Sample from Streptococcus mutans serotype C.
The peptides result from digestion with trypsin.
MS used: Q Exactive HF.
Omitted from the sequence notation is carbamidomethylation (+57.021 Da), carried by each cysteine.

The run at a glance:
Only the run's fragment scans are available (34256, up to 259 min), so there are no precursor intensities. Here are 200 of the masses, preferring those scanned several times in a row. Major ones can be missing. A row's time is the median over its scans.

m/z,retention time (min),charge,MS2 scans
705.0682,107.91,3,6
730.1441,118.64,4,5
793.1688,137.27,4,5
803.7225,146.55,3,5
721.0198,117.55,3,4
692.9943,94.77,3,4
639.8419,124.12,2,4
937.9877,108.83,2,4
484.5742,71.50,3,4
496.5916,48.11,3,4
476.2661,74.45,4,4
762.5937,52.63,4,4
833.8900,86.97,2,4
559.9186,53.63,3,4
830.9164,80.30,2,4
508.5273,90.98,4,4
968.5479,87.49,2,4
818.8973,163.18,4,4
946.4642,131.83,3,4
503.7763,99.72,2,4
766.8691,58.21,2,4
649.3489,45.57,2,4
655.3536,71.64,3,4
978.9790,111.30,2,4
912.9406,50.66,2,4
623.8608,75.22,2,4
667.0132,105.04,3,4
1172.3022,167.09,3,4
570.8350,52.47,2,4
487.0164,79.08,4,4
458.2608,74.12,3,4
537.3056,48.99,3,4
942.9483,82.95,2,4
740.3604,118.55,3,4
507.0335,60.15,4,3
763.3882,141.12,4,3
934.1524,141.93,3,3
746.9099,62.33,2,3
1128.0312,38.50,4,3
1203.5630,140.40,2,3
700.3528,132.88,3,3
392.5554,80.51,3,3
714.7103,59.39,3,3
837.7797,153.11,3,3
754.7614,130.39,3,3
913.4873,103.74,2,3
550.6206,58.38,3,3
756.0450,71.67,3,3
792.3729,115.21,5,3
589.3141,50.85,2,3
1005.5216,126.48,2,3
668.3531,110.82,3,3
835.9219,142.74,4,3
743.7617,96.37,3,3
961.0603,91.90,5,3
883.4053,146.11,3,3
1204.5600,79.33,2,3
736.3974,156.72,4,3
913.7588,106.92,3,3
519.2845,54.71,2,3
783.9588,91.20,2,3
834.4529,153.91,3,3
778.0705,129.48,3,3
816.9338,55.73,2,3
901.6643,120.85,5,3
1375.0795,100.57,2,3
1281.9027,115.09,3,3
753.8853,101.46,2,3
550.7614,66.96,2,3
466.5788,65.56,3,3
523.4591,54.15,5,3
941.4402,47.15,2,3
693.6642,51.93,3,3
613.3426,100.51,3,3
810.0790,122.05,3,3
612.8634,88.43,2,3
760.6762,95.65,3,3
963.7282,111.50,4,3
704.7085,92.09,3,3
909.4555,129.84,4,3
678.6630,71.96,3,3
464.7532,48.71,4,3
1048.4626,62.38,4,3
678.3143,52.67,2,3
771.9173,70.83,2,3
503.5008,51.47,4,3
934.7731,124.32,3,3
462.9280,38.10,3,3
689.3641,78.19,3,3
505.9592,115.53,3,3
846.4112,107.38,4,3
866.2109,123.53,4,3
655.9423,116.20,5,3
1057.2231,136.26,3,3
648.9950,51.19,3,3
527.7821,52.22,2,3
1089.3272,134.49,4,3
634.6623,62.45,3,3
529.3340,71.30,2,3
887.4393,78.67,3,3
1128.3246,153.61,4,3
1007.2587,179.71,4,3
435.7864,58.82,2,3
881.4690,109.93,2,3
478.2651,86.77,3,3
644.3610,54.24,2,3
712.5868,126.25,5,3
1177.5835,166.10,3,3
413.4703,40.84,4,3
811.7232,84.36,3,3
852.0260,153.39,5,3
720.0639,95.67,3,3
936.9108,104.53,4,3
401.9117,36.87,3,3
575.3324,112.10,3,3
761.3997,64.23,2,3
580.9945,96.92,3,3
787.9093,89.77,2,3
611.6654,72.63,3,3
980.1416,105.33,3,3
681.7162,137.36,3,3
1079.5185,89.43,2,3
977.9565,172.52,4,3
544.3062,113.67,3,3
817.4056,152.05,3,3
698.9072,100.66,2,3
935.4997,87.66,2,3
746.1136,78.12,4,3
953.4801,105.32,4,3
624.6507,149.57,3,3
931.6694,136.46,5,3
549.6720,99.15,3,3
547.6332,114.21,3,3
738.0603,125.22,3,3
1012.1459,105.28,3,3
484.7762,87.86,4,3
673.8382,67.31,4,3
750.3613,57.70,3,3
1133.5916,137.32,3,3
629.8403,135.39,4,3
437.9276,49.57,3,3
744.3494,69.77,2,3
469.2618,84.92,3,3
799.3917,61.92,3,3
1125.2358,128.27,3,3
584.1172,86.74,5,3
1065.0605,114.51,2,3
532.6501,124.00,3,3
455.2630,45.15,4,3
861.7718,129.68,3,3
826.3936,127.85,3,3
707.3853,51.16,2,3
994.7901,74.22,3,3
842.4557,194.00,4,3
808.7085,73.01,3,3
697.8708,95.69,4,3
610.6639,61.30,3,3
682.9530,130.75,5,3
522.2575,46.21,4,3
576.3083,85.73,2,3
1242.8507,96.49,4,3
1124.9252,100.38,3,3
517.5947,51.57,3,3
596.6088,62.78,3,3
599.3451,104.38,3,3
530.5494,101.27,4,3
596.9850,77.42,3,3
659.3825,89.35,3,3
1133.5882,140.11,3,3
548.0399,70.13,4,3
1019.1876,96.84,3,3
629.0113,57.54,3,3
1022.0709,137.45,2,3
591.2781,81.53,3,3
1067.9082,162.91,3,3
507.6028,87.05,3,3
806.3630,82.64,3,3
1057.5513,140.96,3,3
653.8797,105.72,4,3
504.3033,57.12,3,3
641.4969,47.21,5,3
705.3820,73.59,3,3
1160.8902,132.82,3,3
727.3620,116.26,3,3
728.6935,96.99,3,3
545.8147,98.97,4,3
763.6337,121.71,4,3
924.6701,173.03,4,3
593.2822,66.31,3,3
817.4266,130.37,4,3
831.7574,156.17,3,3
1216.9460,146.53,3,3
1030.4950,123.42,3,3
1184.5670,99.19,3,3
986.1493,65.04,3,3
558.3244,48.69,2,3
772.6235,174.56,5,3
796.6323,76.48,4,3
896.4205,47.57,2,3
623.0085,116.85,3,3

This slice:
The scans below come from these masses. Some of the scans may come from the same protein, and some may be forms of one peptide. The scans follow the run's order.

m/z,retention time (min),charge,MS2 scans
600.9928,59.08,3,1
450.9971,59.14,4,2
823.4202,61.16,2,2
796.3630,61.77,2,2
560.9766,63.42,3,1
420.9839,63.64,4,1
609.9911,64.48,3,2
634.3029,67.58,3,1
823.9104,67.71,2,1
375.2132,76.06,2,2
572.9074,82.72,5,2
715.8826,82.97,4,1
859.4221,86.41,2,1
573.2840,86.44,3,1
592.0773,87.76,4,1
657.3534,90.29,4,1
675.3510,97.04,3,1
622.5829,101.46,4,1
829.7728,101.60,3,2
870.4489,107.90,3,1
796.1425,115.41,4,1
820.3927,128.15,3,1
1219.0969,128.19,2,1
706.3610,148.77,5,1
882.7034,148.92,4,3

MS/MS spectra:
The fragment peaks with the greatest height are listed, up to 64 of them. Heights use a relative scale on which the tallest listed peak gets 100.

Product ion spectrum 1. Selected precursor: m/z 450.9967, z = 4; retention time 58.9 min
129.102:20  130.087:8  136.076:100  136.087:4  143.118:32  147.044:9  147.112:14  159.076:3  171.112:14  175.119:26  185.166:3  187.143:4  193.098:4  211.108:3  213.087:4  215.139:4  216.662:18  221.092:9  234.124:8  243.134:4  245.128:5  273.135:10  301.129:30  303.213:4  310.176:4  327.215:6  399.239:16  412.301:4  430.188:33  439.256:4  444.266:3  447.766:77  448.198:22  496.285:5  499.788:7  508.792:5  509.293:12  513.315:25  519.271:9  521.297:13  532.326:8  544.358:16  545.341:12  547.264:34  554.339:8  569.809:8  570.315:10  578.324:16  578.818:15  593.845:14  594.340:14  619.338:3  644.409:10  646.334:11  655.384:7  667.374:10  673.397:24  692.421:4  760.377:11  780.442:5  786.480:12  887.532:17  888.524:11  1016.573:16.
Assignments:
m/z 175.119: y1 +R
m/z 513.315: y5
m/z 399.239: y7(2+) +QR
m/z 447.766: y8(2+) +P
m/z 521.297: y9(2+) +F
m/z 578.324: y10(2+) +N
m/z 301.129: b2 +HY
m/z 448.198: b3 +F
m/z 547.264: b4 +V
m/z 646.334: b5 +V
m/z 760.377: b6 +N
m/z 496.285: y5-NH3
m/z 780.442: y7-NH3
m/z 439.256: y8-NH3(2+)
m/z 569.809: y10-NH3(2+)
m/z 619.338: y11-NH3(2+)
m/z 430.188: b3-H2O
m/z 273.135: a2
m/z 519.271: a4
m/z 245.128: internal FP
m/z 136.076: imm(Y)
m/z 570.315: y10-NH3(2+) 13C
Sequence: HYFVVNFPQRPGALR
Confidence: 99%
Source protein: L-threonine dehydratase (ilvA, A0AAX1K1M0)

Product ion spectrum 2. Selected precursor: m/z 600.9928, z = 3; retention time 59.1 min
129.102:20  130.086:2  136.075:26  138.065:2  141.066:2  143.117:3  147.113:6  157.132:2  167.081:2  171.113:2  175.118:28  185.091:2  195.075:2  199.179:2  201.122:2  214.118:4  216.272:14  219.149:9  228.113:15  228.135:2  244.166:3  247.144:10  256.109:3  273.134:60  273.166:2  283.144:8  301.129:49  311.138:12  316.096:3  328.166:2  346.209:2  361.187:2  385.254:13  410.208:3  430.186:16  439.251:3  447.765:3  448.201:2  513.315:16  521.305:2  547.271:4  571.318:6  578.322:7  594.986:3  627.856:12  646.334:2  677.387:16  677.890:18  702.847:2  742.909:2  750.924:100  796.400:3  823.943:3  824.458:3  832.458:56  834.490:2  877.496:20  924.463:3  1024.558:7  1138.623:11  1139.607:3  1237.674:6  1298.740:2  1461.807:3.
The same neutral mass as scan 1, in a different charge state and at about the same time. Shared peaks include scan 1's b3, b4, b5, y1, y5, y8(2+), y9(2+) and y10(2+).
Assignments:
m/z 175.118: y1 +R
m/z 513.315: y5
m/z 447.765: y8(2+) +PQR
m/z 521.305: y9(2+) +F
m/z 578.322: y10(2+) +N
m/z 627.856: y11(2+) +V
m/z 677.387: y12(2+) +V
m/z 750.924: y13(2+) +F
m/z 832.458: y14(2+) +Y
m/z 301.129: b2 +HY
m/z 448.201: b3 +F
m/z 547.271: b4 +V
m/z 646.334: b5 +V
m/z 877.496: y8-NH3
m/z 439.251: y8-NH3(2+)
m/z 1024.558: y9-NH3
m/z 1138.623: y10-NH3
m/z 1237.674: y11-NH3
m/z 823.943: y14-NH3(2+)
m/z 430.186: b3-H2O
m/z 273.134: a2
m/z 594.986: prec-H2O(3+)
m/z 214.118: internal VN
m/z 219.149: internal FV-CO
m/z 247.144: internal FV
m/z 283.144: internal YF-CO
m/z 311.138: internal YF
m/z 346.209: internal FVV
m/z 361.187: internal VNF
m/z 410.208: internal YFV
m/z 136.075: imm(Y)
m/z 677.890: y12(2+) 13C
Sequence: HYFVVNFPQRPGALR
Confidence: 99%
Source protein: L-threonine dehydratase (ilvA, A0AAX1K1M0)

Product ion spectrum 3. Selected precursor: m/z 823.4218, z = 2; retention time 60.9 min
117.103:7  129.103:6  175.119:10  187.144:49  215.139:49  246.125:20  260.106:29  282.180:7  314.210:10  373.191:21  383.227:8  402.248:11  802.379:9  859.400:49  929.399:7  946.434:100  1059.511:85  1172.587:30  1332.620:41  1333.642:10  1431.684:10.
Assignments:
m/z 175.119: y1 +R
m/z 402.248: y3 +IN
m/z 802.379: y7
m/z 859.400: y8 +G
m/z 946.434: y9 +S
m/z 1059.511: y10 +I
m/z 1172.587: y11 +I
m/z 1332.620: y12 +C
m/z 1431.684: y13 +V
m/z 215.139: b2 +TI
m/z 314.210: b3 +V
m/z 929.399: y9-NH3
m/z 187.144: a2
m/z 260.106: internal VC
m/z 373.191: internal IVC
Sequence: TIVCIISGGNNDINR
Confidence: 99%
Source protein: L-threonine dehydratase (ilvA, A0AAX1K1M0)

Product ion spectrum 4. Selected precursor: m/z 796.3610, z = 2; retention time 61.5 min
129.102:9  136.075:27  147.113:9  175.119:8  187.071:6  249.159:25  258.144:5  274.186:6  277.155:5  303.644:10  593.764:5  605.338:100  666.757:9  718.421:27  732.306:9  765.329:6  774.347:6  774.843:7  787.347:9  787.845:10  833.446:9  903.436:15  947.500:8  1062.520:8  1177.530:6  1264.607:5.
Assignments:
m/z 175.119: y1 +R
m/z 274.186: y2 +V
m/z 605.338: y5 +PAY
m/z 718.421: y6 +I
m/z 833.446: y7 +D
m/z 947.500: y8 +N
m/z 1062.520: y9 +D
m/z 1177.530: y10 +D
m/z 787.347: prec-H2O(2+)
m/z 787.845: prec-NH3(2+)
m/z 187.071: internal GE
m/z 136.075: imm(Y)
Sequence: LGEDDDNDIPAYVR
Confidence: 90%
Source protein: Carbamoyl phosphate synthase large chain (carB, Q8DUP3)

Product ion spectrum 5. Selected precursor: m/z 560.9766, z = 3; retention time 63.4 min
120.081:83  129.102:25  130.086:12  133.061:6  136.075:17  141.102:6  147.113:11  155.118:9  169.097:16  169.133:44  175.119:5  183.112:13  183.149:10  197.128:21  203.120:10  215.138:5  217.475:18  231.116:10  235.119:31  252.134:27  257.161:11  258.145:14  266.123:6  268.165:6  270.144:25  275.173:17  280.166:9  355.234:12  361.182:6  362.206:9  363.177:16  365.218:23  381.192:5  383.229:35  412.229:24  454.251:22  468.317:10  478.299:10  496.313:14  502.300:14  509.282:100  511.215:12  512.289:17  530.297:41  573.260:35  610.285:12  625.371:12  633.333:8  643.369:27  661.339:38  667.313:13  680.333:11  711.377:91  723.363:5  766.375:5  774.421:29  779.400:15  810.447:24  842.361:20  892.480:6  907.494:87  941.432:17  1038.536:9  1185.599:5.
Assignments:
m/z 147.113: y1 +K
m/z 275.173: y2 +Q
m/z 412.229: y3 +H
m/z 509.282: y4 +P
m/z 711.377: y6 +TT
m/z 810.447: y7 +V
m/z 907.494: y8 +P
m/z 454.251: y8(2+)
m/z 1038.536: y9 +M
m/z 1185.599: y10 +F
m/z 383.229: b4
m/z 496.313: b5 +I
m/z 774.421: b7 +FM
m/z 129.102: y1-H2O
m/z 130.086: y1-NH3
m/z 257.161: y2-H2O
m/z 258.145: y2-NH3
m/z 365.218: b4-H2O
m/z 478.299: b5-H2O
m/z 625.371: b6-H2O
m/z 183.149: a2
m/z 355.234: a4
m/z 468.317: a5
m/z 141.102: internal PA-CO
m/z 169.097: internal PA
m/z 169.133: internal PV-CO
m/z 197.128: internal PV
m/z 215.138: internal TI
m/z 235.119: internal PH
m/z 252.134: internal PAT-H2O
m/z 266.123: internal HQ
m/z 270.144: internal PAT
m/z 362.206: internal TIF
m/z 363.177: internal PHQ
m/z 530.297: internal PATIF
m/z 633.333: internal PVTTPH
m/z 661.339: internal PATIFM
m/z 120.081: imm(F)
Sequence: IPATIFMPVTTPHQK
Confidence: 99%
Source protein: L-threonine dehydratase (ilvA, A0AAX1K1M0)

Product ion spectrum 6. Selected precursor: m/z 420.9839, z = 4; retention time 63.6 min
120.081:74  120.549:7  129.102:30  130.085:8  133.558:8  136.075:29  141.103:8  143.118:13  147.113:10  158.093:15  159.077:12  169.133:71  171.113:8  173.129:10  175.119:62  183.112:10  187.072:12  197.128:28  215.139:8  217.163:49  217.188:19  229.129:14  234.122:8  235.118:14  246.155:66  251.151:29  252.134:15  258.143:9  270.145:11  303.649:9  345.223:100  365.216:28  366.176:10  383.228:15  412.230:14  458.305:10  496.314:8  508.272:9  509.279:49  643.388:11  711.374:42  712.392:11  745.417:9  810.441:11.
The same neutral mass as scan 5, at another charge and at about the same time. Shared peaks include that scan's b4, b5, y1, y3, y4, y6 and y7.
Assignments:
m/z 147.113: y1 +K
m/z 412.230: y3 +HQ
m/z 509.279: y4 +P
m/z 711.374: y6 +TT
m/z 810.441: y7 +V
m/z 383.228: b4
m/z 496.314: b5 +I
m/z 643.388: b6 +F
m/z 129.102: y1-H2O
m/z 130.085: y1-NH3
m/z 258.143: y2-NH3
m/z 365.216: b4-H2O
m/z 252.134: internal PAT-H2O
m/z 270.145: internal PAT
m/z 120.081: imm(F)
Sequence: IPATIFMPVTTPHQK
Confidence: 99%
Source protein: L-threonine dehydratase (ilvA, A0AAX1K1M0)

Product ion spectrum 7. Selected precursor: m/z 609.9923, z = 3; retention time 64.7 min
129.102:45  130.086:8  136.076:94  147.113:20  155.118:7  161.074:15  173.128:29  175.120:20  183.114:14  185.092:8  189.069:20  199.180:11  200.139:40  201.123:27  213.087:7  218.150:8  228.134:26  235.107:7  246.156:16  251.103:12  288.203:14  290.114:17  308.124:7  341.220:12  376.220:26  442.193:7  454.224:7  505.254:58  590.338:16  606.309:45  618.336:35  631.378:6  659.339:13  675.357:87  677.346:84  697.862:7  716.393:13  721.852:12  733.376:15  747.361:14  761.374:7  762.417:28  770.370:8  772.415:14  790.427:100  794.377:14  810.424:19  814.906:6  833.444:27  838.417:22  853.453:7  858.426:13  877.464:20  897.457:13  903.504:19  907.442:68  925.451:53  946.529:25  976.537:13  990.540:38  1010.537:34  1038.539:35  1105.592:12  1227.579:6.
Assignments:
m/z 147.113: y1 +K
m/z 218.150: y2 +A
m/z 376.220: y4 +GT
m/z 606.309: y6 +TE
m/z 677.346: y7 +A
m/z 790.427: y8 +L
m/z 903.504: y9 +I
m/z 990.540: y10 +S
m/z 505.254: b4
m/z 618.336: b5 +I
m/z 675.357: b6 +G
m/z 838.417: b7 +Y
m/z 925.451: b8 +S
m/z 1038.539: b9 +I
m/z 129.102: y1-H2O
m/z 130.086: y1-NH3
m/z 200.139: y2-H2O
m/z 201.123: y2-NH3
m/z 659.339: y7-H2O
m/z 772.415: y8-H2O
m/z 907.442: b8-H2O
m/z 454.224: b8-H2O(2+)
m/z 590.338: a5
m/z 810.424: a7
m/z 897.457: a8
m/z 1010.537: a9
m/z 228.134: internal NI
m/z 235.107: internal FS
m/z 251.103: internal YS
m/z 290.114: internal GYS-H2O
m/z 308.124: internal GYS
m/z 136.076: imm(Y)
Sequence: RFSNIGYSILATEGTAK
Confidence: 99%
Source protein: Carbamoyl phosphate synthase large chain (carB, Q8DUP3)

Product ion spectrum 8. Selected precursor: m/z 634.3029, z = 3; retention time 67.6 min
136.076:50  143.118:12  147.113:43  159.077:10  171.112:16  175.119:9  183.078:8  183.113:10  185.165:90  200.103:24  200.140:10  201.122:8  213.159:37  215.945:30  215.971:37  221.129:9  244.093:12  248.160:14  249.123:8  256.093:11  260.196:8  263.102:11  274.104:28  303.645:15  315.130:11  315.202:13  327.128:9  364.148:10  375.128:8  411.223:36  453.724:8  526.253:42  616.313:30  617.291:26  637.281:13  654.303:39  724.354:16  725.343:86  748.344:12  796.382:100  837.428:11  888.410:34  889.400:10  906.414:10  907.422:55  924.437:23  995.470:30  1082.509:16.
Assignments:
m/z 147.113: y1 +K
m/z 248.160: y2 +T
m/z 411.223: y3 +Y
m/z 526.253: y4 +D
m/z 654.303: y5 +Q
m/z 725.343: y6 +A
m/z 796.382: y7 +A
m/z 924.437: y8 +Q
m/z 995.470: y9 +A
m/z 1082.509: y10 +S
m/z 213.159: b2 +LV
m/z 748.344: b7
m/z 906.414: b9 +AS
m/z 637.281: y5-NH3
m/z 907.422: y8-NH3
m/z 453.724: y8-H2O(2+)
m/z 888.410: b9-H2O
m/z 185.165: a2
m/z 159.077: internal AS
m/z 200.103: internal AQ
m/z 221.129: internal TF-CO
m/z 244.093: internal QD
m/z 249.123: internal TF
m/z 256.093: internal GDT-H2O
m/z 263.102: internal FD
m/z 274.104: internal GDT
m/z 315.130: internal AQD
m/z 364.148: internal DTF
m/z 136.076: imm(Y)
Sequence: LVGDTFDASAQAAQDYTK
Confidence: 99%
Source protein: L-threonine dehydratase (ilvA, A0AAX1K1M0)

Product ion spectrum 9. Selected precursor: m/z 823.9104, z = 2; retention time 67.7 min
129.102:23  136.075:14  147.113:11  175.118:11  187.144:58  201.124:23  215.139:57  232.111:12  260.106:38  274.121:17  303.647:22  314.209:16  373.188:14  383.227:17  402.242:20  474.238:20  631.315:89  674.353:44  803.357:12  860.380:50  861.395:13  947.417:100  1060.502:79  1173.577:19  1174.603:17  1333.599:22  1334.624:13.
Relative to scan 3, this peptide measures about 0.98 Da heavier. Recurring here: that scan's b2, b3, y1 and y3. Moved by the same mass: that scan's y7 to 803.357, y8 to 860.380, y9 to 947.417, y10 to 1060.502, y11 to 1173.577.
Assignments:
m/z 175.118: y1 +R
m/z 402.242: y3 +IN
m/z 631.315: y5 +ND
m/z 803.357: y7 +GN(deam)
m/z 860.380: y8 +G
m/z 947.417: y9 +S
m/z 1060.502: y10 +I
m/z 1173.577: y11 +I
m/z 1333.599: y12 +C
m/z 215.139: b2 +TI
m/z 314.209: b3 +V
m/z 474.238: b4 +C
m/z 187.144: a2
m/z 201.124: internal IS
m/z 232.111: internal VC-CO
m/z 260.106: internal VC
m/z 274.121: internal CI
m/z 373.188: internal IVC
Sequence: TIVCIISGGN(deam)NDINR
Confidence: 95%
Source protein: L-threonine dehydratase (ilvA, A0AAX1K1M0)

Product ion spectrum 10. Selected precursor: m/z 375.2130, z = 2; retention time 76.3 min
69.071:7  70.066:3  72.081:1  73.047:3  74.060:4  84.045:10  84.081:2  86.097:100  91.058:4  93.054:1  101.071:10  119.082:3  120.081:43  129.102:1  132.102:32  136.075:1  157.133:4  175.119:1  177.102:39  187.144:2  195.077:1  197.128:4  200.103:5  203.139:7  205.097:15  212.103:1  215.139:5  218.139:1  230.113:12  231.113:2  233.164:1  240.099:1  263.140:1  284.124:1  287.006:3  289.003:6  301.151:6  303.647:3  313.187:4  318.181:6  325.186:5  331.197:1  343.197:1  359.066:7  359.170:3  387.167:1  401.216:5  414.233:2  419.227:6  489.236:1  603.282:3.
Assignments:
m/z 132.102: y1 +I
m/z 203.139: y2 +A
m/z 331.197: y3 +Q
m/z 205.097: b2 +GF
m/z 318.181: b3 +I
m/z 419.227: b4 +T
m/z 313.187: y3-H2O
m/z 414.233: y4-H2O
m/z 401.216: b4-H2O
m/z 177.102: a2
m/z 187.144: internal IT-CO
m/z 197.128: internal IT-H2O
m/z 200.103: internal QA
m/z 212.103: internal TQ-H2O
m/z 215.139: internal IT
m/z 230.113: internal TQ
m/z 301.151: internal TQA
m/z 325.186: internal ITQ-H2O
m/z 343.197: internal ITQ
m/z 74.060: imm(T)
m/z 84.045: imm(Q-NH3)
m/z 86.097: imm(L/I)
m/z 101.071: imm(Q)
m/z 120.081: imm(F)
Sequence: GFITQAI
Confidence: 98%
Source protein: Carbamoyl phosphate synthase large chain (carB, Q8DUP3)

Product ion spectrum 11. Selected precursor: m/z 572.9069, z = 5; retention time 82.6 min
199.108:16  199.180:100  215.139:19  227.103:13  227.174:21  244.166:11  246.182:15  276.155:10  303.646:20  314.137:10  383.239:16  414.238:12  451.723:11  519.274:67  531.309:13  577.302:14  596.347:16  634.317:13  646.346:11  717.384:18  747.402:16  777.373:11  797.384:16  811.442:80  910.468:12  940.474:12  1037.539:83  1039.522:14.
Assignments:
m/z 246.182: y2 +VK
m/z 383.239: y3 +H
m/z 596.347: y5 +NV
m/z 811.442: y7 +SQ
m/z 940.474: y8 +E
m/z 1037.539: y9 +P
m/z 519.274: y9(2+)
m/z 227.174: b2 +LI
m/z 199.180: a2
m/z 199.108: internal PE-CO
m/z 215.139: internal LT
m/z 227.103: internal PE
m/z 314.137: internal PES
Sequence: LILGSSLTELGYKDGLYPESQNVHVK
Confidence: 90%
Source protein: Carbamoyl phosphate synthase large chain (carB, Q8DUP3)

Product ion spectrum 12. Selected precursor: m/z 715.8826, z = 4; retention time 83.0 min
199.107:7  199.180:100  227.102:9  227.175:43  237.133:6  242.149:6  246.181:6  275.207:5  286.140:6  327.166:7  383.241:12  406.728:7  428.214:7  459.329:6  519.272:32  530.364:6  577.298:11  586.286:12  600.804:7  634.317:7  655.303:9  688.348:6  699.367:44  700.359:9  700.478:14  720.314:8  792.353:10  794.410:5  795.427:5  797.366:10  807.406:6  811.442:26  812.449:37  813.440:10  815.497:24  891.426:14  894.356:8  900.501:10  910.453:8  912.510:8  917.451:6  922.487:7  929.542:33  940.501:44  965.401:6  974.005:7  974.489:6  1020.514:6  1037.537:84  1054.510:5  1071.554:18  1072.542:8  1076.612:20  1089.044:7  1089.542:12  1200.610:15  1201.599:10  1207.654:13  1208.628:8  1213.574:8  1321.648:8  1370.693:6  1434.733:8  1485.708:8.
Same neutral mass as scan 11, at another charge and at about the same time. The peaks in common include that scan's b2, y2, y3, y7, y9 and y9(2+).
Assignments:
m/z 246.181: y2 +VK
m/z 383.241: y3 +H
m/z 811.442: y7
m/z 940.501: y8 +E
m/z 1037.537: y9 +P
m/z 519.272: y9(2+)
m/z 1200.610: y10 +Y
m/z 600.804: y10(2+)
m/z 1370.693: y12 +GL
m/z 1485.708: y13 +D
m/z 807.406: y14(2+) +K
m/z 917.451: y16(2+) +GY
m/z 974.005: y17(2+) +L
m/z 1089.044: y19(2+) +TE
m/z 227.175: b2 +LI
m/z 794.410: y7-NH3
m/z 922.487: y8-H2O
m/z 1020.514: y9-NH3
m/z 199.180: a2
m/z 199.107: internal PE-CO
m/z 227.102: internal PE
m/z 237.133: internal VH
m/z 286.140: internal DGL
m/z 655.303: internal PESQNV
m/z 1089.542: y19(2+) 13C
Sequence: LILGSSLTELGYKDGLYPESQNVHVK
Confidence: 99%
Source protein: Carbamoyl phosphate synthase large chain (carB, Q8DUP3)

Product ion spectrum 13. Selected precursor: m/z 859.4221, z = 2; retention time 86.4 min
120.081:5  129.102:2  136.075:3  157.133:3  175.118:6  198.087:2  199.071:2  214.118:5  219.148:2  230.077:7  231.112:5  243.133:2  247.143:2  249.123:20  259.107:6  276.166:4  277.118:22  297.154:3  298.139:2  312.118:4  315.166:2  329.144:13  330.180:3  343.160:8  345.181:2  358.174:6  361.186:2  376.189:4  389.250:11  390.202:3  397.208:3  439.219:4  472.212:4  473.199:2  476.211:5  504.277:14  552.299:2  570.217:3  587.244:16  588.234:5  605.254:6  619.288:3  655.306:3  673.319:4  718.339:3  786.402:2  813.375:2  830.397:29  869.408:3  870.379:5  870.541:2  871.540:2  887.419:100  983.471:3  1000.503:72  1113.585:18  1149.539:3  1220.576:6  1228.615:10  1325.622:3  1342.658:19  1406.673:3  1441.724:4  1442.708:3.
Assignments:
m/z 175.118: y1 +R
m/z 276.166: y2 +T
m/z 389.250: y3 +I
m/z 504.277: y4 +D
m/z 830.397: y7 +PND
m/z 887.419: y8 +G
m/z 1000.503: y9 +L
m/z 1113.585: y10 +I
m/z 1228.615: y11 +D
m/z 1342.658: y12 +N
m/z 1441.724: y13 +V
m/z 277.118: b2 +EF
m/z 376.189: b3 +V
m/z 605.254: b5 +ND
m/z 718.339: b6 +I
m/z 813.375: y7-NH3
m/z 869.408: y8-H2O
m/z 983.471: y9-NH3
m/z 1325.622: y12-NH3
m/z 259.107: b2-H2O
m/z 358.174: b3-H2O
m/z 473.199: b4-NH3
m/z 587.244: b5-H2O
m/z 588.234: b5-NH3
m/z 249.123: a2
m/z 214.118: internal VN
m/z 219.148: internal FV-CO
m/z 230.077: internal ND
m/z 247.143: internal FV
m/z 329.144: internal VND
m/z 343.160: internal NDI
m/z 361.186: internal FVN
m/z 476.211: internal FVND
m/z 120.081: imm(F)
Sequence: EFVNDILGPNDDITR
Confidence: 99%
Source protein: L-threonine dehydratase (ilvA, A0AAX1K1M0)
Apparently also in the isolation window: ALQSVATFDAYIYEK [z=2] - y3 439.219, y4 552.299, y6 786.402, y9 1149.539, y10 1220.576, y12 1406.673

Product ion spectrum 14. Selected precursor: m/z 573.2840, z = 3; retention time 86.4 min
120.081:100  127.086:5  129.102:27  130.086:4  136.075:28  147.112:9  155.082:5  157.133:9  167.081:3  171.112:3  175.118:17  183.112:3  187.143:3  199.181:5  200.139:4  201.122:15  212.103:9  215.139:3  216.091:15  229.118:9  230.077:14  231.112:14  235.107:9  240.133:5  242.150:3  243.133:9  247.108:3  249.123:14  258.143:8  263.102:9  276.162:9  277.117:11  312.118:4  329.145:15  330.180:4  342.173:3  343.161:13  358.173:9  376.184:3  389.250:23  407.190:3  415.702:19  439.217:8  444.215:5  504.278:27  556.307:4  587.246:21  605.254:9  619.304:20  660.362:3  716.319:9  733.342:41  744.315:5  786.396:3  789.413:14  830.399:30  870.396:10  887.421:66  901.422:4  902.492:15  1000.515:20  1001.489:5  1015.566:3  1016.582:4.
Same neutral mass as scan 13, at another charge and at about the same time. Recurring here: scan 13's b5, y1, y2, y3, y4, y7, y8 and y9.
Assignments:
m/z 175.118: y1 +R
m/z 276.162: y2 +T
m/z 389.250: y3 +I
m/z 504.278: y4 +D
m/z 619.304: y5 +D
m/z 733.342: y6 +N
m/z 830.399: y7 +P
m/z 415.702: y7(2+)
m/z 887.421: y8 +G
m/z 444.215: y8(2+)
m/z 1000.515: y9 +L
m/z 277.117: b2 +EF
m/z 376.184: b3 +V
m/z 605.254: b5 +ND
m/z 716.319: y6-NH3
m/z 407.190: y7-NH3(2+)
m/z 870.396: y8-NH3
m/z 786.396: y14-NH3(2+)
m/z 358.173: b3-H2O
m/z 587.246: b5-H2O
m/z 249.123: a2
m/z 127.086: internal GP-CO
m/z 155.082: internal GP
m/z 171.112: internal LG
m/z 187.143: internal IT-CO
m/z 201.122: internal DI-CO
m/z 212.103: internal PN
m/z 215.139: internal IT
m/z 229.118: internal DI
m/z 230.077: internal ND
m/z 329.145: internal VND
m/z 343.161: internal NDI
m/z 120.081: imm(F)
Sequence: EFVNDILGPNDDITR
Confidence: 99%
Source protein: L-threonine dehydratase (ilvA, A0AAX1K1M0)

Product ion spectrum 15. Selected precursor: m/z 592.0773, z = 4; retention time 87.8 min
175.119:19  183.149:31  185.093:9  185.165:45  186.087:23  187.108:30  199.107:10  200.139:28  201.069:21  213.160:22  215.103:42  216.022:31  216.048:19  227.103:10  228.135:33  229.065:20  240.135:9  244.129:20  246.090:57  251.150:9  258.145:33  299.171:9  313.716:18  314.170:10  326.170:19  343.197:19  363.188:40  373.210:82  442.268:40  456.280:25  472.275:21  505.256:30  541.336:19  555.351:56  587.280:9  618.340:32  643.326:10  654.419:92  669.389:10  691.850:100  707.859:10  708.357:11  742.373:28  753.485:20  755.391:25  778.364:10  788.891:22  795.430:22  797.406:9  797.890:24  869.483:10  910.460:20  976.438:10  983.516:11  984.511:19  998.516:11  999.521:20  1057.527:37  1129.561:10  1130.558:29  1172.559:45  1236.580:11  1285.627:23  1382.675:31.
Assignments:
m/z 363.188: y3 +SEK
m/z 795.430: y6 +RYL
m/z 910.460: y7 +D
m/z 1057.527: y8 +F
m/z 1172.559: y9 +D
m/z 1285.627: y10 +L
m/z 643.326: y10(2+)
m/z 1382.675: y11 +P
m/z 691.850: y11(2+)
m/z 742.373: y12(2+) +T
m/z 213.160: b2 +VL
m/z 456.280: b4 +KD
m/z 555.351: b5 +V
m/z 654.419: b6 +V
m/z 753.485: b7 +V
m/z 258.145: y2-H2O
m/z 797.406: y13-H2O(2+)
m/z 797.890: y13-NH3(2+)
m/z 185.165: a2
m/z 187.108: internal DV-CO
m/z 199.107: internal TP
m/z 200.139: internal VQ-CO
m/z 215.103: internal DV
m/z 228.135: internal VQ
m/z 244.129: internal KD
m/z 314.170: internal DVV
m/z 326.170: internal PLD
m/z 343.197: internal KDV
m/z 442.268: internal KDVV
Sequence: VLKDVVVQTPLDFDRYLSEK as its M+1 isotope
Confidence: 99%
Source protein: L-threonine dehydratase (ilvA, A0AAX1K1M0)

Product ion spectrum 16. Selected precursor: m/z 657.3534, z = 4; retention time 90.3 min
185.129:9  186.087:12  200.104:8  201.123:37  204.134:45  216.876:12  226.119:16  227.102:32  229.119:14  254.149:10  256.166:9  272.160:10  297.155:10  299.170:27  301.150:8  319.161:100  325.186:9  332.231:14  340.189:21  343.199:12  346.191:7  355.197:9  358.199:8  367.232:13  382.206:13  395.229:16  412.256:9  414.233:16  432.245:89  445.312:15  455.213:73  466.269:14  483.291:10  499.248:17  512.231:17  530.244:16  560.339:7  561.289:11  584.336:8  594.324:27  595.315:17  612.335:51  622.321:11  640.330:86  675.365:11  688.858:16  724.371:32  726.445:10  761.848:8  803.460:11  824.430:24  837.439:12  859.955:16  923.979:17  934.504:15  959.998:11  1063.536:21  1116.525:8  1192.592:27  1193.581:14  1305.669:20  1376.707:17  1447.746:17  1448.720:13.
Assignments:
m/z 204.134: y2 +GK
m/z 332.231: y3 +K
m/z 445.312: y4 +I
m/z 560.339: y5 +D
m/z 675.365: y6 +D
m/z 803.460: y7 +K
m/z 934.504: y8 +M
m/z 1063.536: y9 +E
m/z 1192.592: y10 +E
m/z 1305.669: y11 +L
m/z 1376.707: y12 +A
m/z 688.858: y12(2+)
m/z 1447.746: y13 +A
m/z 724.371: y13(2+)
m/z 824.430: y15(2+) +SI
m/z 859.955: y16(2+) +A
m/z 923.979: y18(2+) +GA
m/z 186.087: b2 +QG
m/z 299.170: b3 +I
m/z 412.256: b4 +I
m/z 483.291: b5 +A
m/z 612.335: b6 +E
m/z 837.439: b9 +PAG
m/z 272.160: y5-NH3(2+)
m/z 395.229: b4-NH3
m/z 466.269: b5-NH3
m/z 594.324: b6-H2O
m/z 595.315: b6-NH3
m/z 584.336: a6
m/z 185.129: internal IA
m/z 200.104: internal AGA
m/z 201.123: internal SI
m/z 226.119: internal PAG
m/z 227.102: internal EP
m/z 229.119: internal DI
m/z 256.166: internal IAA
m/z 297.155: internal PAGA
m/z 343.199: internal AASI
m/z 414.233: internal DIKG
Sequence: QGIIAEPAGAASIAALEEMKDDIKGK
Confidence: 90%
Source protein: L-threonine dehydratase (ilvA, A0AAX1K1M0)

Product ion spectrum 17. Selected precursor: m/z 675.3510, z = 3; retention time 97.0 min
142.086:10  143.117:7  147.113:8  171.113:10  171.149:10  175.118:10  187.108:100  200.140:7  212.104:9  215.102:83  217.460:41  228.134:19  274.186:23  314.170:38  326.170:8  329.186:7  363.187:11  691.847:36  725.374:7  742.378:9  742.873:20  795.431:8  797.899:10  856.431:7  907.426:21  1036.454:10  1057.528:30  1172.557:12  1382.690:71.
Assignments:
m/z 147.113: y1 +K
m/z 363.187: y3 +SE
m/z 795.431: y6 +RYL
m/z 1057.528: y8 +FD
m/z 1172.557: y9 +D
m/z 1382.690: y11 +PL
m/z 691.847: y11(2+)
m/z 742.378: y12(2+) +T
m/z 215.102: b2 +DV
m/z 314.170: b3 +V
m/z 187.108: a2
m/z 200.140: internal VQ-CO
m/z 228.134: internal VQ
m/z 326.170: internal PLD
Sequence: DVVVQTPLDFDRYLSEK
Confidence: 99%
Source protein: L-threonine dehydratase (ilvA, A0AAX1K1M0)

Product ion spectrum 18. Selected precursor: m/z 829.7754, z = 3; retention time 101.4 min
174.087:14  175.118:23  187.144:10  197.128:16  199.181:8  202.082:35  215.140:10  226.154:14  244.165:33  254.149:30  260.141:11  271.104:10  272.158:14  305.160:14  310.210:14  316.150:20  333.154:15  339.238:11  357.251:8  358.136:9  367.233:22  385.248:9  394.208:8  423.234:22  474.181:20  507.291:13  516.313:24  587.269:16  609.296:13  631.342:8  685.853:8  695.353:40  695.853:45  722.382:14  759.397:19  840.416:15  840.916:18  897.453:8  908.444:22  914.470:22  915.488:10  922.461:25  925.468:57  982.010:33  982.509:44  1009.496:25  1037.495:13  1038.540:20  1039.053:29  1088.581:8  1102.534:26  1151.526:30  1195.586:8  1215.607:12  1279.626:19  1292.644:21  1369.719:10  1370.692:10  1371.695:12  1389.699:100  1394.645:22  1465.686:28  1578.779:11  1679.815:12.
Assignments:
m/z 175.118: y1 +R
m/z 516.313: y4 +LID
m/z 631.342: y5 +D
m/z 759.397: y6 +Q
m/z 922.461: y7 +Y
m/z 1037.495: y8 +D
m/z 1151.526: y9 +N
m/z 1279.626: y10 +K
m/z 1394.645: y11 +D
m/z 1465.686: y12 +A
m/z 1578.779: y13 +L
m/z 1679.815: y14 +T
m/z 840.416: y14(2+)
m/z 925.468: y16(2+) +GI
m/z 982.010: y17(2+) +I
m/z 1038.540: y18(2+) +L
m/z 394.208: b5-H2O
m/z 507.291: b6-H2O
m/z 254.149: internal GPV
m/z 272.158: internal GIT
m/z 310.210: internal PVL
m/z 367.233: internal GPVL
m/z 840.916: y14(2+) 13C
m/z 982.509: y17(2+) 13C
Sequence: GTGPVLIGITLADKNDYQDLIDR
Confidence: 99%
Source protein: L-threonine dehydratase (ilvA, A0AAX1K1M0)
Apparently also in the isolation window: NSSSFSDLMKPPSVTGELADFTR [z=3] - b2 202.082, y3 423.234, y5 609.296, y6 722.382, y8 908.444, y9 1009.496, y11 1195.586, y12 1292.644, y13 1389.699

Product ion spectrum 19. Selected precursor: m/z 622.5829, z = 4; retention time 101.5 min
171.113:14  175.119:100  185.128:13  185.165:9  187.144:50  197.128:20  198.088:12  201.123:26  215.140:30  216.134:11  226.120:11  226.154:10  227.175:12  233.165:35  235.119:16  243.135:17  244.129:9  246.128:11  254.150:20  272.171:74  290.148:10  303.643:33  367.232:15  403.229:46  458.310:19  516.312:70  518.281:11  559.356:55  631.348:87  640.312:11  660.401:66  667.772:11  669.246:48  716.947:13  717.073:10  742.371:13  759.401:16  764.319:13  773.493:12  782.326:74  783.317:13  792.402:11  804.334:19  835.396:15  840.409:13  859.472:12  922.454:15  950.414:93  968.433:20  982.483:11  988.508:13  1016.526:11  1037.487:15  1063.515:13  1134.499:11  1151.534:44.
Same neutral mass as scan 18, in a different charge state and at about the same time. Recurring here: scan 18's y1, y4, y5, y6, y7, y8, y9 and y14(2+).
Assignments:
m/z 175.119: y1 +R
m/z 290.148: y2 +D
m/z 403.229: y3 +I
m/z 516.312: y4 +L
m/z 631.348: y5 +D
m/z 759.401: y6 +Q
m/z 922.454: y7 +Y
m/z 1037.487: y8 +D
m/z 1151.534: y9 +N
m/z 640.312: y10(2+) +K
m/z 840.409: y14(2+)
m/z 742.371: y6-NH3
m/z 1134.499: y9-NH3
m/z 198.088: b3-H2O
m/z 254.150: internal GPV
m/z 367.232: internal GPVL
Sequence: GTGPVLIGITLADKNDYQDLIDR
Confidence: 99%
Source protein: L-threonine dehydratase (ilvA, A0AAX1K1M0)

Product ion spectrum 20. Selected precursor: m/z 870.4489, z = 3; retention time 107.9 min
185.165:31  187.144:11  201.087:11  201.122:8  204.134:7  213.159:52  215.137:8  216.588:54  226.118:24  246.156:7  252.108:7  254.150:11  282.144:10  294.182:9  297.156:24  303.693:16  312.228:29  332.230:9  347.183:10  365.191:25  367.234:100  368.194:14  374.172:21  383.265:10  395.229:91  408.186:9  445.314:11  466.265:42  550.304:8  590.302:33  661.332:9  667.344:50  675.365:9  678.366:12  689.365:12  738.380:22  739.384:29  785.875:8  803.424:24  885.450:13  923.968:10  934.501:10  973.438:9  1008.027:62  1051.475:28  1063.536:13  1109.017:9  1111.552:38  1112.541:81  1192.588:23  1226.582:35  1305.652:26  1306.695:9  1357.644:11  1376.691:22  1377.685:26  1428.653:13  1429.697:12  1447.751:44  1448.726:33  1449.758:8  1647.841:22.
Relative to scan 16, this peptide measures about 17.06 Da lighter. Shared peaks include that scan's y6, y8, y9, y10, y11, y12, y13 and y18(2+).
Assignments:
m/z 204.134: y2 +GK
m/z 332.230: y3 +K
m/z 445.314: y4 +I
m/z 675.365: y6 +DD
m/z 934.501: y8 +MK
m/z 1063.536: y9 +E
m/z 1192.588: y10 +E
m/z 1305.652: y11 +L
m/z 1376.691: y12 +A
m/z 1447.751: y13 +A
m/z 1647.841: y15 +SI
m/z 923.968: y18(2+) +GAA
m/z 1008.027: y20(2+) +PA
m/z 282.144: b3 +(pyro)-QGI
m/z 395.229: b4 +I
m/z 466.265: b5 +A
m/z 254.150: a3
m/z 367.234: a4
m/z 226.118: internal PAG
m/z 297.156: internal PAGA
m/z 368.194: internal PAGAA
m/z 1377.685: y12 13C
Sequence: (pyro)-QGIIAEPAGAASIAALEEMKDDIKGK
Confidence: 90%
Source protein: L-threonine dehydratase (ilvA, A0AAX1K1M0)
Apparently also in the isolation window: IVVAMNPEFAPFEFK [z=2] - b2 213.159, y2 294.182, b3 312.228, b4 383.265, y5 667.344, y6 738.380, y7 885.450

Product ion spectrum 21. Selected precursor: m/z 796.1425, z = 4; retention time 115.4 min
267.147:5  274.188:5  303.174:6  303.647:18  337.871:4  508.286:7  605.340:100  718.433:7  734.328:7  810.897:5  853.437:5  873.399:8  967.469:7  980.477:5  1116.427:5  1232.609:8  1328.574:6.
Assignments:
m/z 274.188: y2 +VR
m/z 508.286: y4 +AY
m/z 605.340: y5 +P
m/z 303.174: y5(2+)
m/z 267.147: a2
Sequence: FFAENNLEAVLVNKLGEDDDNDIPAYVR as its M+1 isotope
Confidence: 40%
Lower-ranked matches: FFAENNLEAVLVN(deam)KLGEDDDNDIPAYVR, probability 5%; FFAENNLEAVLVNKLGEDDDN(deam)DIPAYVR, probability 5%; none of these, probability 50%
Source protein: Carbamoyl phosphate synthase large chain (carB, Q8DUP3), if the peptide is right

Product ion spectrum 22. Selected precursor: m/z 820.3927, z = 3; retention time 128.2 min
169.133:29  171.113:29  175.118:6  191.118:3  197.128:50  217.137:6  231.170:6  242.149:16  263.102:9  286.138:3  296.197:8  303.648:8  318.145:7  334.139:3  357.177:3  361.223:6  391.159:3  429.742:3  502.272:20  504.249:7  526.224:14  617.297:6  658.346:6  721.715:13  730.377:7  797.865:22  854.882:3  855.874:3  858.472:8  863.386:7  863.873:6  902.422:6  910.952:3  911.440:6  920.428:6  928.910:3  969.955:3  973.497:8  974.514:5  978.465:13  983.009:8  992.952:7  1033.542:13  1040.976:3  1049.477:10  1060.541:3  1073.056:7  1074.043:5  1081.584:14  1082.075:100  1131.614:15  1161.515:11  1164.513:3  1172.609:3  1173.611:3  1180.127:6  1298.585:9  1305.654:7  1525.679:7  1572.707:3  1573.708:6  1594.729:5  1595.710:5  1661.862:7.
Assignments:
m/z 231.170: y2 +LV
m/z 1161.515: y10
m/z 1298.585: y11 +H
m/z 1525.679: y13 +NL
m/z 978.465: y17(2+)
m/z 171.113: b2 +LG
m/z 242.149: b3 +A
m/z 504.249: b5 +FD
m/z 1049.477: b19(2+)
m/z 969.955: y17-NH3(2+)
m/z 902.422: b17-NH3(2+)
m/z 1040.976: b19-NH3(2+)
Sequence: LGAFDPGYINLHGNESLYNMLV, carrying a sodium ion in place of a proton (+21.982 Da) at an undetermined site
Confidence: 40%
Lower-ranked matches: none of these, probability 60%
Source protein: L-threonine dehydratase (ilvA, A0AAX1K1M0), if the peptide is right

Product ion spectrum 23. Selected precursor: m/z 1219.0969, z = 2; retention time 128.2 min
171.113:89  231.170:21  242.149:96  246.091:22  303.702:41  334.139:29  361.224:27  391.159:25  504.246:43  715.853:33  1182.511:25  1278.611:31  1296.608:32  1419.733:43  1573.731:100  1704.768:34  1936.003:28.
Assignments:
m/z 231.170: y2 +LV
m/z 171.113: b2 +LG
m/z 242.149: b3 +A
m/z 504.246: b5 +FD
m/z 334.139: internal AFD
m/z 391.159: internal GAFD
Sequence: LGAFDPGYINLHGNESLYNMLV
Confidence: 60%
Lower-ranked matches: none of these, probability 40%
Source protein: L-threonine dehydratase (ilvA, A0AAX1K1M0), if the peptide is right

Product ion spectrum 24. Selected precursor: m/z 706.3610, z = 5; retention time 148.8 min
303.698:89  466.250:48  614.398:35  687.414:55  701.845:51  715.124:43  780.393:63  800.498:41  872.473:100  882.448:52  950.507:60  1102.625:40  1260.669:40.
Assignments:
m/z 614.398: y6
m/z 872.473: y8 +EE
m/z 882.448: y16(2+)
Sequence: AFEASYFHLPAFGNVIFTIADDTKEEALALAR
Confidence: 60%
Lower-ranked matches: none of these, probability 40%
Source protein: Carbamoyl phosphate synthase large chain (carB, Q8DUP3), if the peptide is right

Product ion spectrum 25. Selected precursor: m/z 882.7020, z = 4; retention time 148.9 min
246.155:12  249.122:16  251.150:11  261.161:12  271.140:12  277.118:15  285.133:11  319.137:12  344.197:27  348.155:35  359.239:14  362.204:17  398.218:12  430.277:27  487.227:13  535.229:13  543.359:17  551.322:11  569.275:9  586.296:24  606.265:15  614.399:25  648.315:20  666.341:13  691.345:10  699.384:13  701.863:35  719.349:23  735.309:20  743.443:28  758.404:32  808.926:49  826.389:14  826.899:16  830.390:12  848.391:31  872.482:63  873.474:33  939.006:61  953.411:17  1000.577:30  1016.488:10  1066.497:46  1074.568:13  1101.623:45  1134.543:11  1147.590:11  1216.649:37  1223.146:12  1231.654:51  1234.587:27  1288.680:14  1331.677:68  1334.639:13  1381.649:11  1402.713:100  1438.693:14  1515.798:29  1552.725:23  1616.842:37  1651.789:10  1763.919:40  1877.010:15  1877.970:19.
Assignments:
m/z 246.155: y2 +AR
m/z 359.239: y3 +L
m/z 430.277: y4 +A
m/z 543.359: y5 +L
m/z 614.399: y6 +A
m/z 743.443: y7 +E
m/z 872.482: y8 +E
m/z 1000.577: y9 +K
m/z 1101.623: y10 +T
m/z 551.322: y10(2+)
m/z 1216.649: y11 +D
m/z 1331.677: y12 +D
m/z 666.341: y12(2+)
m/z 1402.713: y13 +A
m/z 701.863: y13(2+)
m/z 1515.798: y14 +I
m/z 758.404: y14(2+)
m/z 1616.842: y15 +T
m/z 808.926: y15(2+)
m/z 1763.919: y16 +F
m/z 1877.010: y17 +I
m/z 939.006: y17(2+)
m/z 1147.590: y21(2+)
m/z 1231.654: y23(2+) +PA
m/z 348.155: b3 +AFE
m/z 953.411: b8
m/z 1066.497: b9 +L
m/z 1234.587: b11 +PA
m/z 1381.649: b12 +F
m/z 1438.693: b13 +G
m/z 1552.725: b14 +N
m/z 1651.789: b15 +V
m/z 826.389: b15(2+)
m/z 1223.146: y23-NH3(2+)
m/z 249.122: internal FT
m/z 251.150: internal HL
m/z 261.161: internal IF
m/z 271.140: internal GNV
m/z 277.118: internal FE
m/z 285.133: internal FH
m/z 319.137: internal FGN
m/z 344.197: internal IFT-H2O
m/z 362.204: internal IFT
m/z 398.218: internal FHL
m/z 487.227: internal PAFGN
m/z 535.229: internal SYFH
m/z 586.296: internal PAFGNV
Sequence: AFEASYFHLPAFGNVIFTIADDTKEEALALAR
Confidence: 99%
Source protein: Carbamoyl phosphate synthase large chain (carB, Q8DUP3)

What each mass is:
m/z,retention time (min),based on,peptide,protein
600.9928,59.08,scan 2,HYFVVNFPQRPGALR,ilvA
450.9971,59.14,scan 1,HYFVVNFPQRPGALR,ilvA
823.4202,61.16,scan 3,TIVCIISGGNNDINR,ilvA
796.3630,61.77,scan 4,LGEDDDNDIPAYVR,carB
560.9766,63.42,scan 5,IPATIFMPVTTPHQK,ilvA
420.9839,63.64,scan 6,IPATIFMPVTTPHQK,ilvA
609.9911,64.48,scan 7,RFSNIGYSILATEGTAK,carB
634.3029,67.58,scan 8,LVGDTFDASAQAAQDYTK,ilvA
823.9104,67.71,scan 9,TIVCIISGGN(deam)NDINR,ilvA
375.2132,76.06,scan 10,GFITQAI,carB
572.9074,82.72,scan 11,LILGSSLTELGYKDGLYPESQNVHVK,carB
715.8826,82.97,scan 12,LILGSSLTELGYKDGLYPESQNVHVK,carB
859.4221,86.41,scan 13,EFVNDILGPNDDITR,ilvA
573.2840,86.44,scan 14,EFVNDILGPNDDITR,ilvA
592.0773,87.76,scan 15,VLKDVVVQTPLDFDRYLSEK as its M+1 isotope,ilvA
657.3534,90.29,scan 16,QGIIAEPAGAASIAALEEMKDDIKGK,ilvA
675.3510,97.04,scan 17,DVVVQTPLDFDRYLSEK,ilvA
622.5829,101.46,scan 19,GTGPVLIGITLADKNDYQDLIDR,ilvA
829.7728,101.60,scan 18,GTGPVLIGITLADKNDYQDLIDR,ilvA
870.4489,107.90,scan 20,(pyro)-QGIIAEPAGAASIAALEEMKDDIKGK,ilvA
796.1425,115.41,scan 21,FFAENNLEAVLVNKLGEDDDNDIPAYVR as its M+1 isotope (only a guess),"carB, if the peptide is right"
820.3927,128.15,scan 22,LGAFDPGYINLHGNESLYNMLV + a sodium ion in place of a proton (+21.982 Da) (site open) (only a guess),"ilvA, if the peptide is right"
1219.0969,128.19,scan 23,LGAFDPGYINLHGNESLYNMLV (uncertain),"ilvA, if the peptide is right"
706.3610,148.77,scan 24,AFEASYFHLPAFGNVIFTIADDTKEEALALAR (uncertain),"carB, if the peptide is right"
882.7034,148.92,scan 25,AFEASYFHLPAFGNVIFTIADDTKEEALALAR,carB

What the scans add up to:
- Scans 1, 2, 3, 5, 6, 8, 9, 13, 14, 15, 16, 17, 18, 19 and 20: 9 peptides of L-threonine dehydratase (ilvA, A0AAX1K1M0). These scans cover residues 13-32, 92-106, 122-139, 277-317, 333-362 and 372-394 of its 416 residues. Scans 22 and 23 may belong here too.
- Scans 4, 7, 10, 11, 12 and 25: 5 peptides of Carbamoyl phosphate synthase large chain (carB, Q8DUP3). These scans cover residues 859-884, 924-972, 987-1000 and 1053-1059 of its 1059 residues. Scans 21 and 24 may belong here too.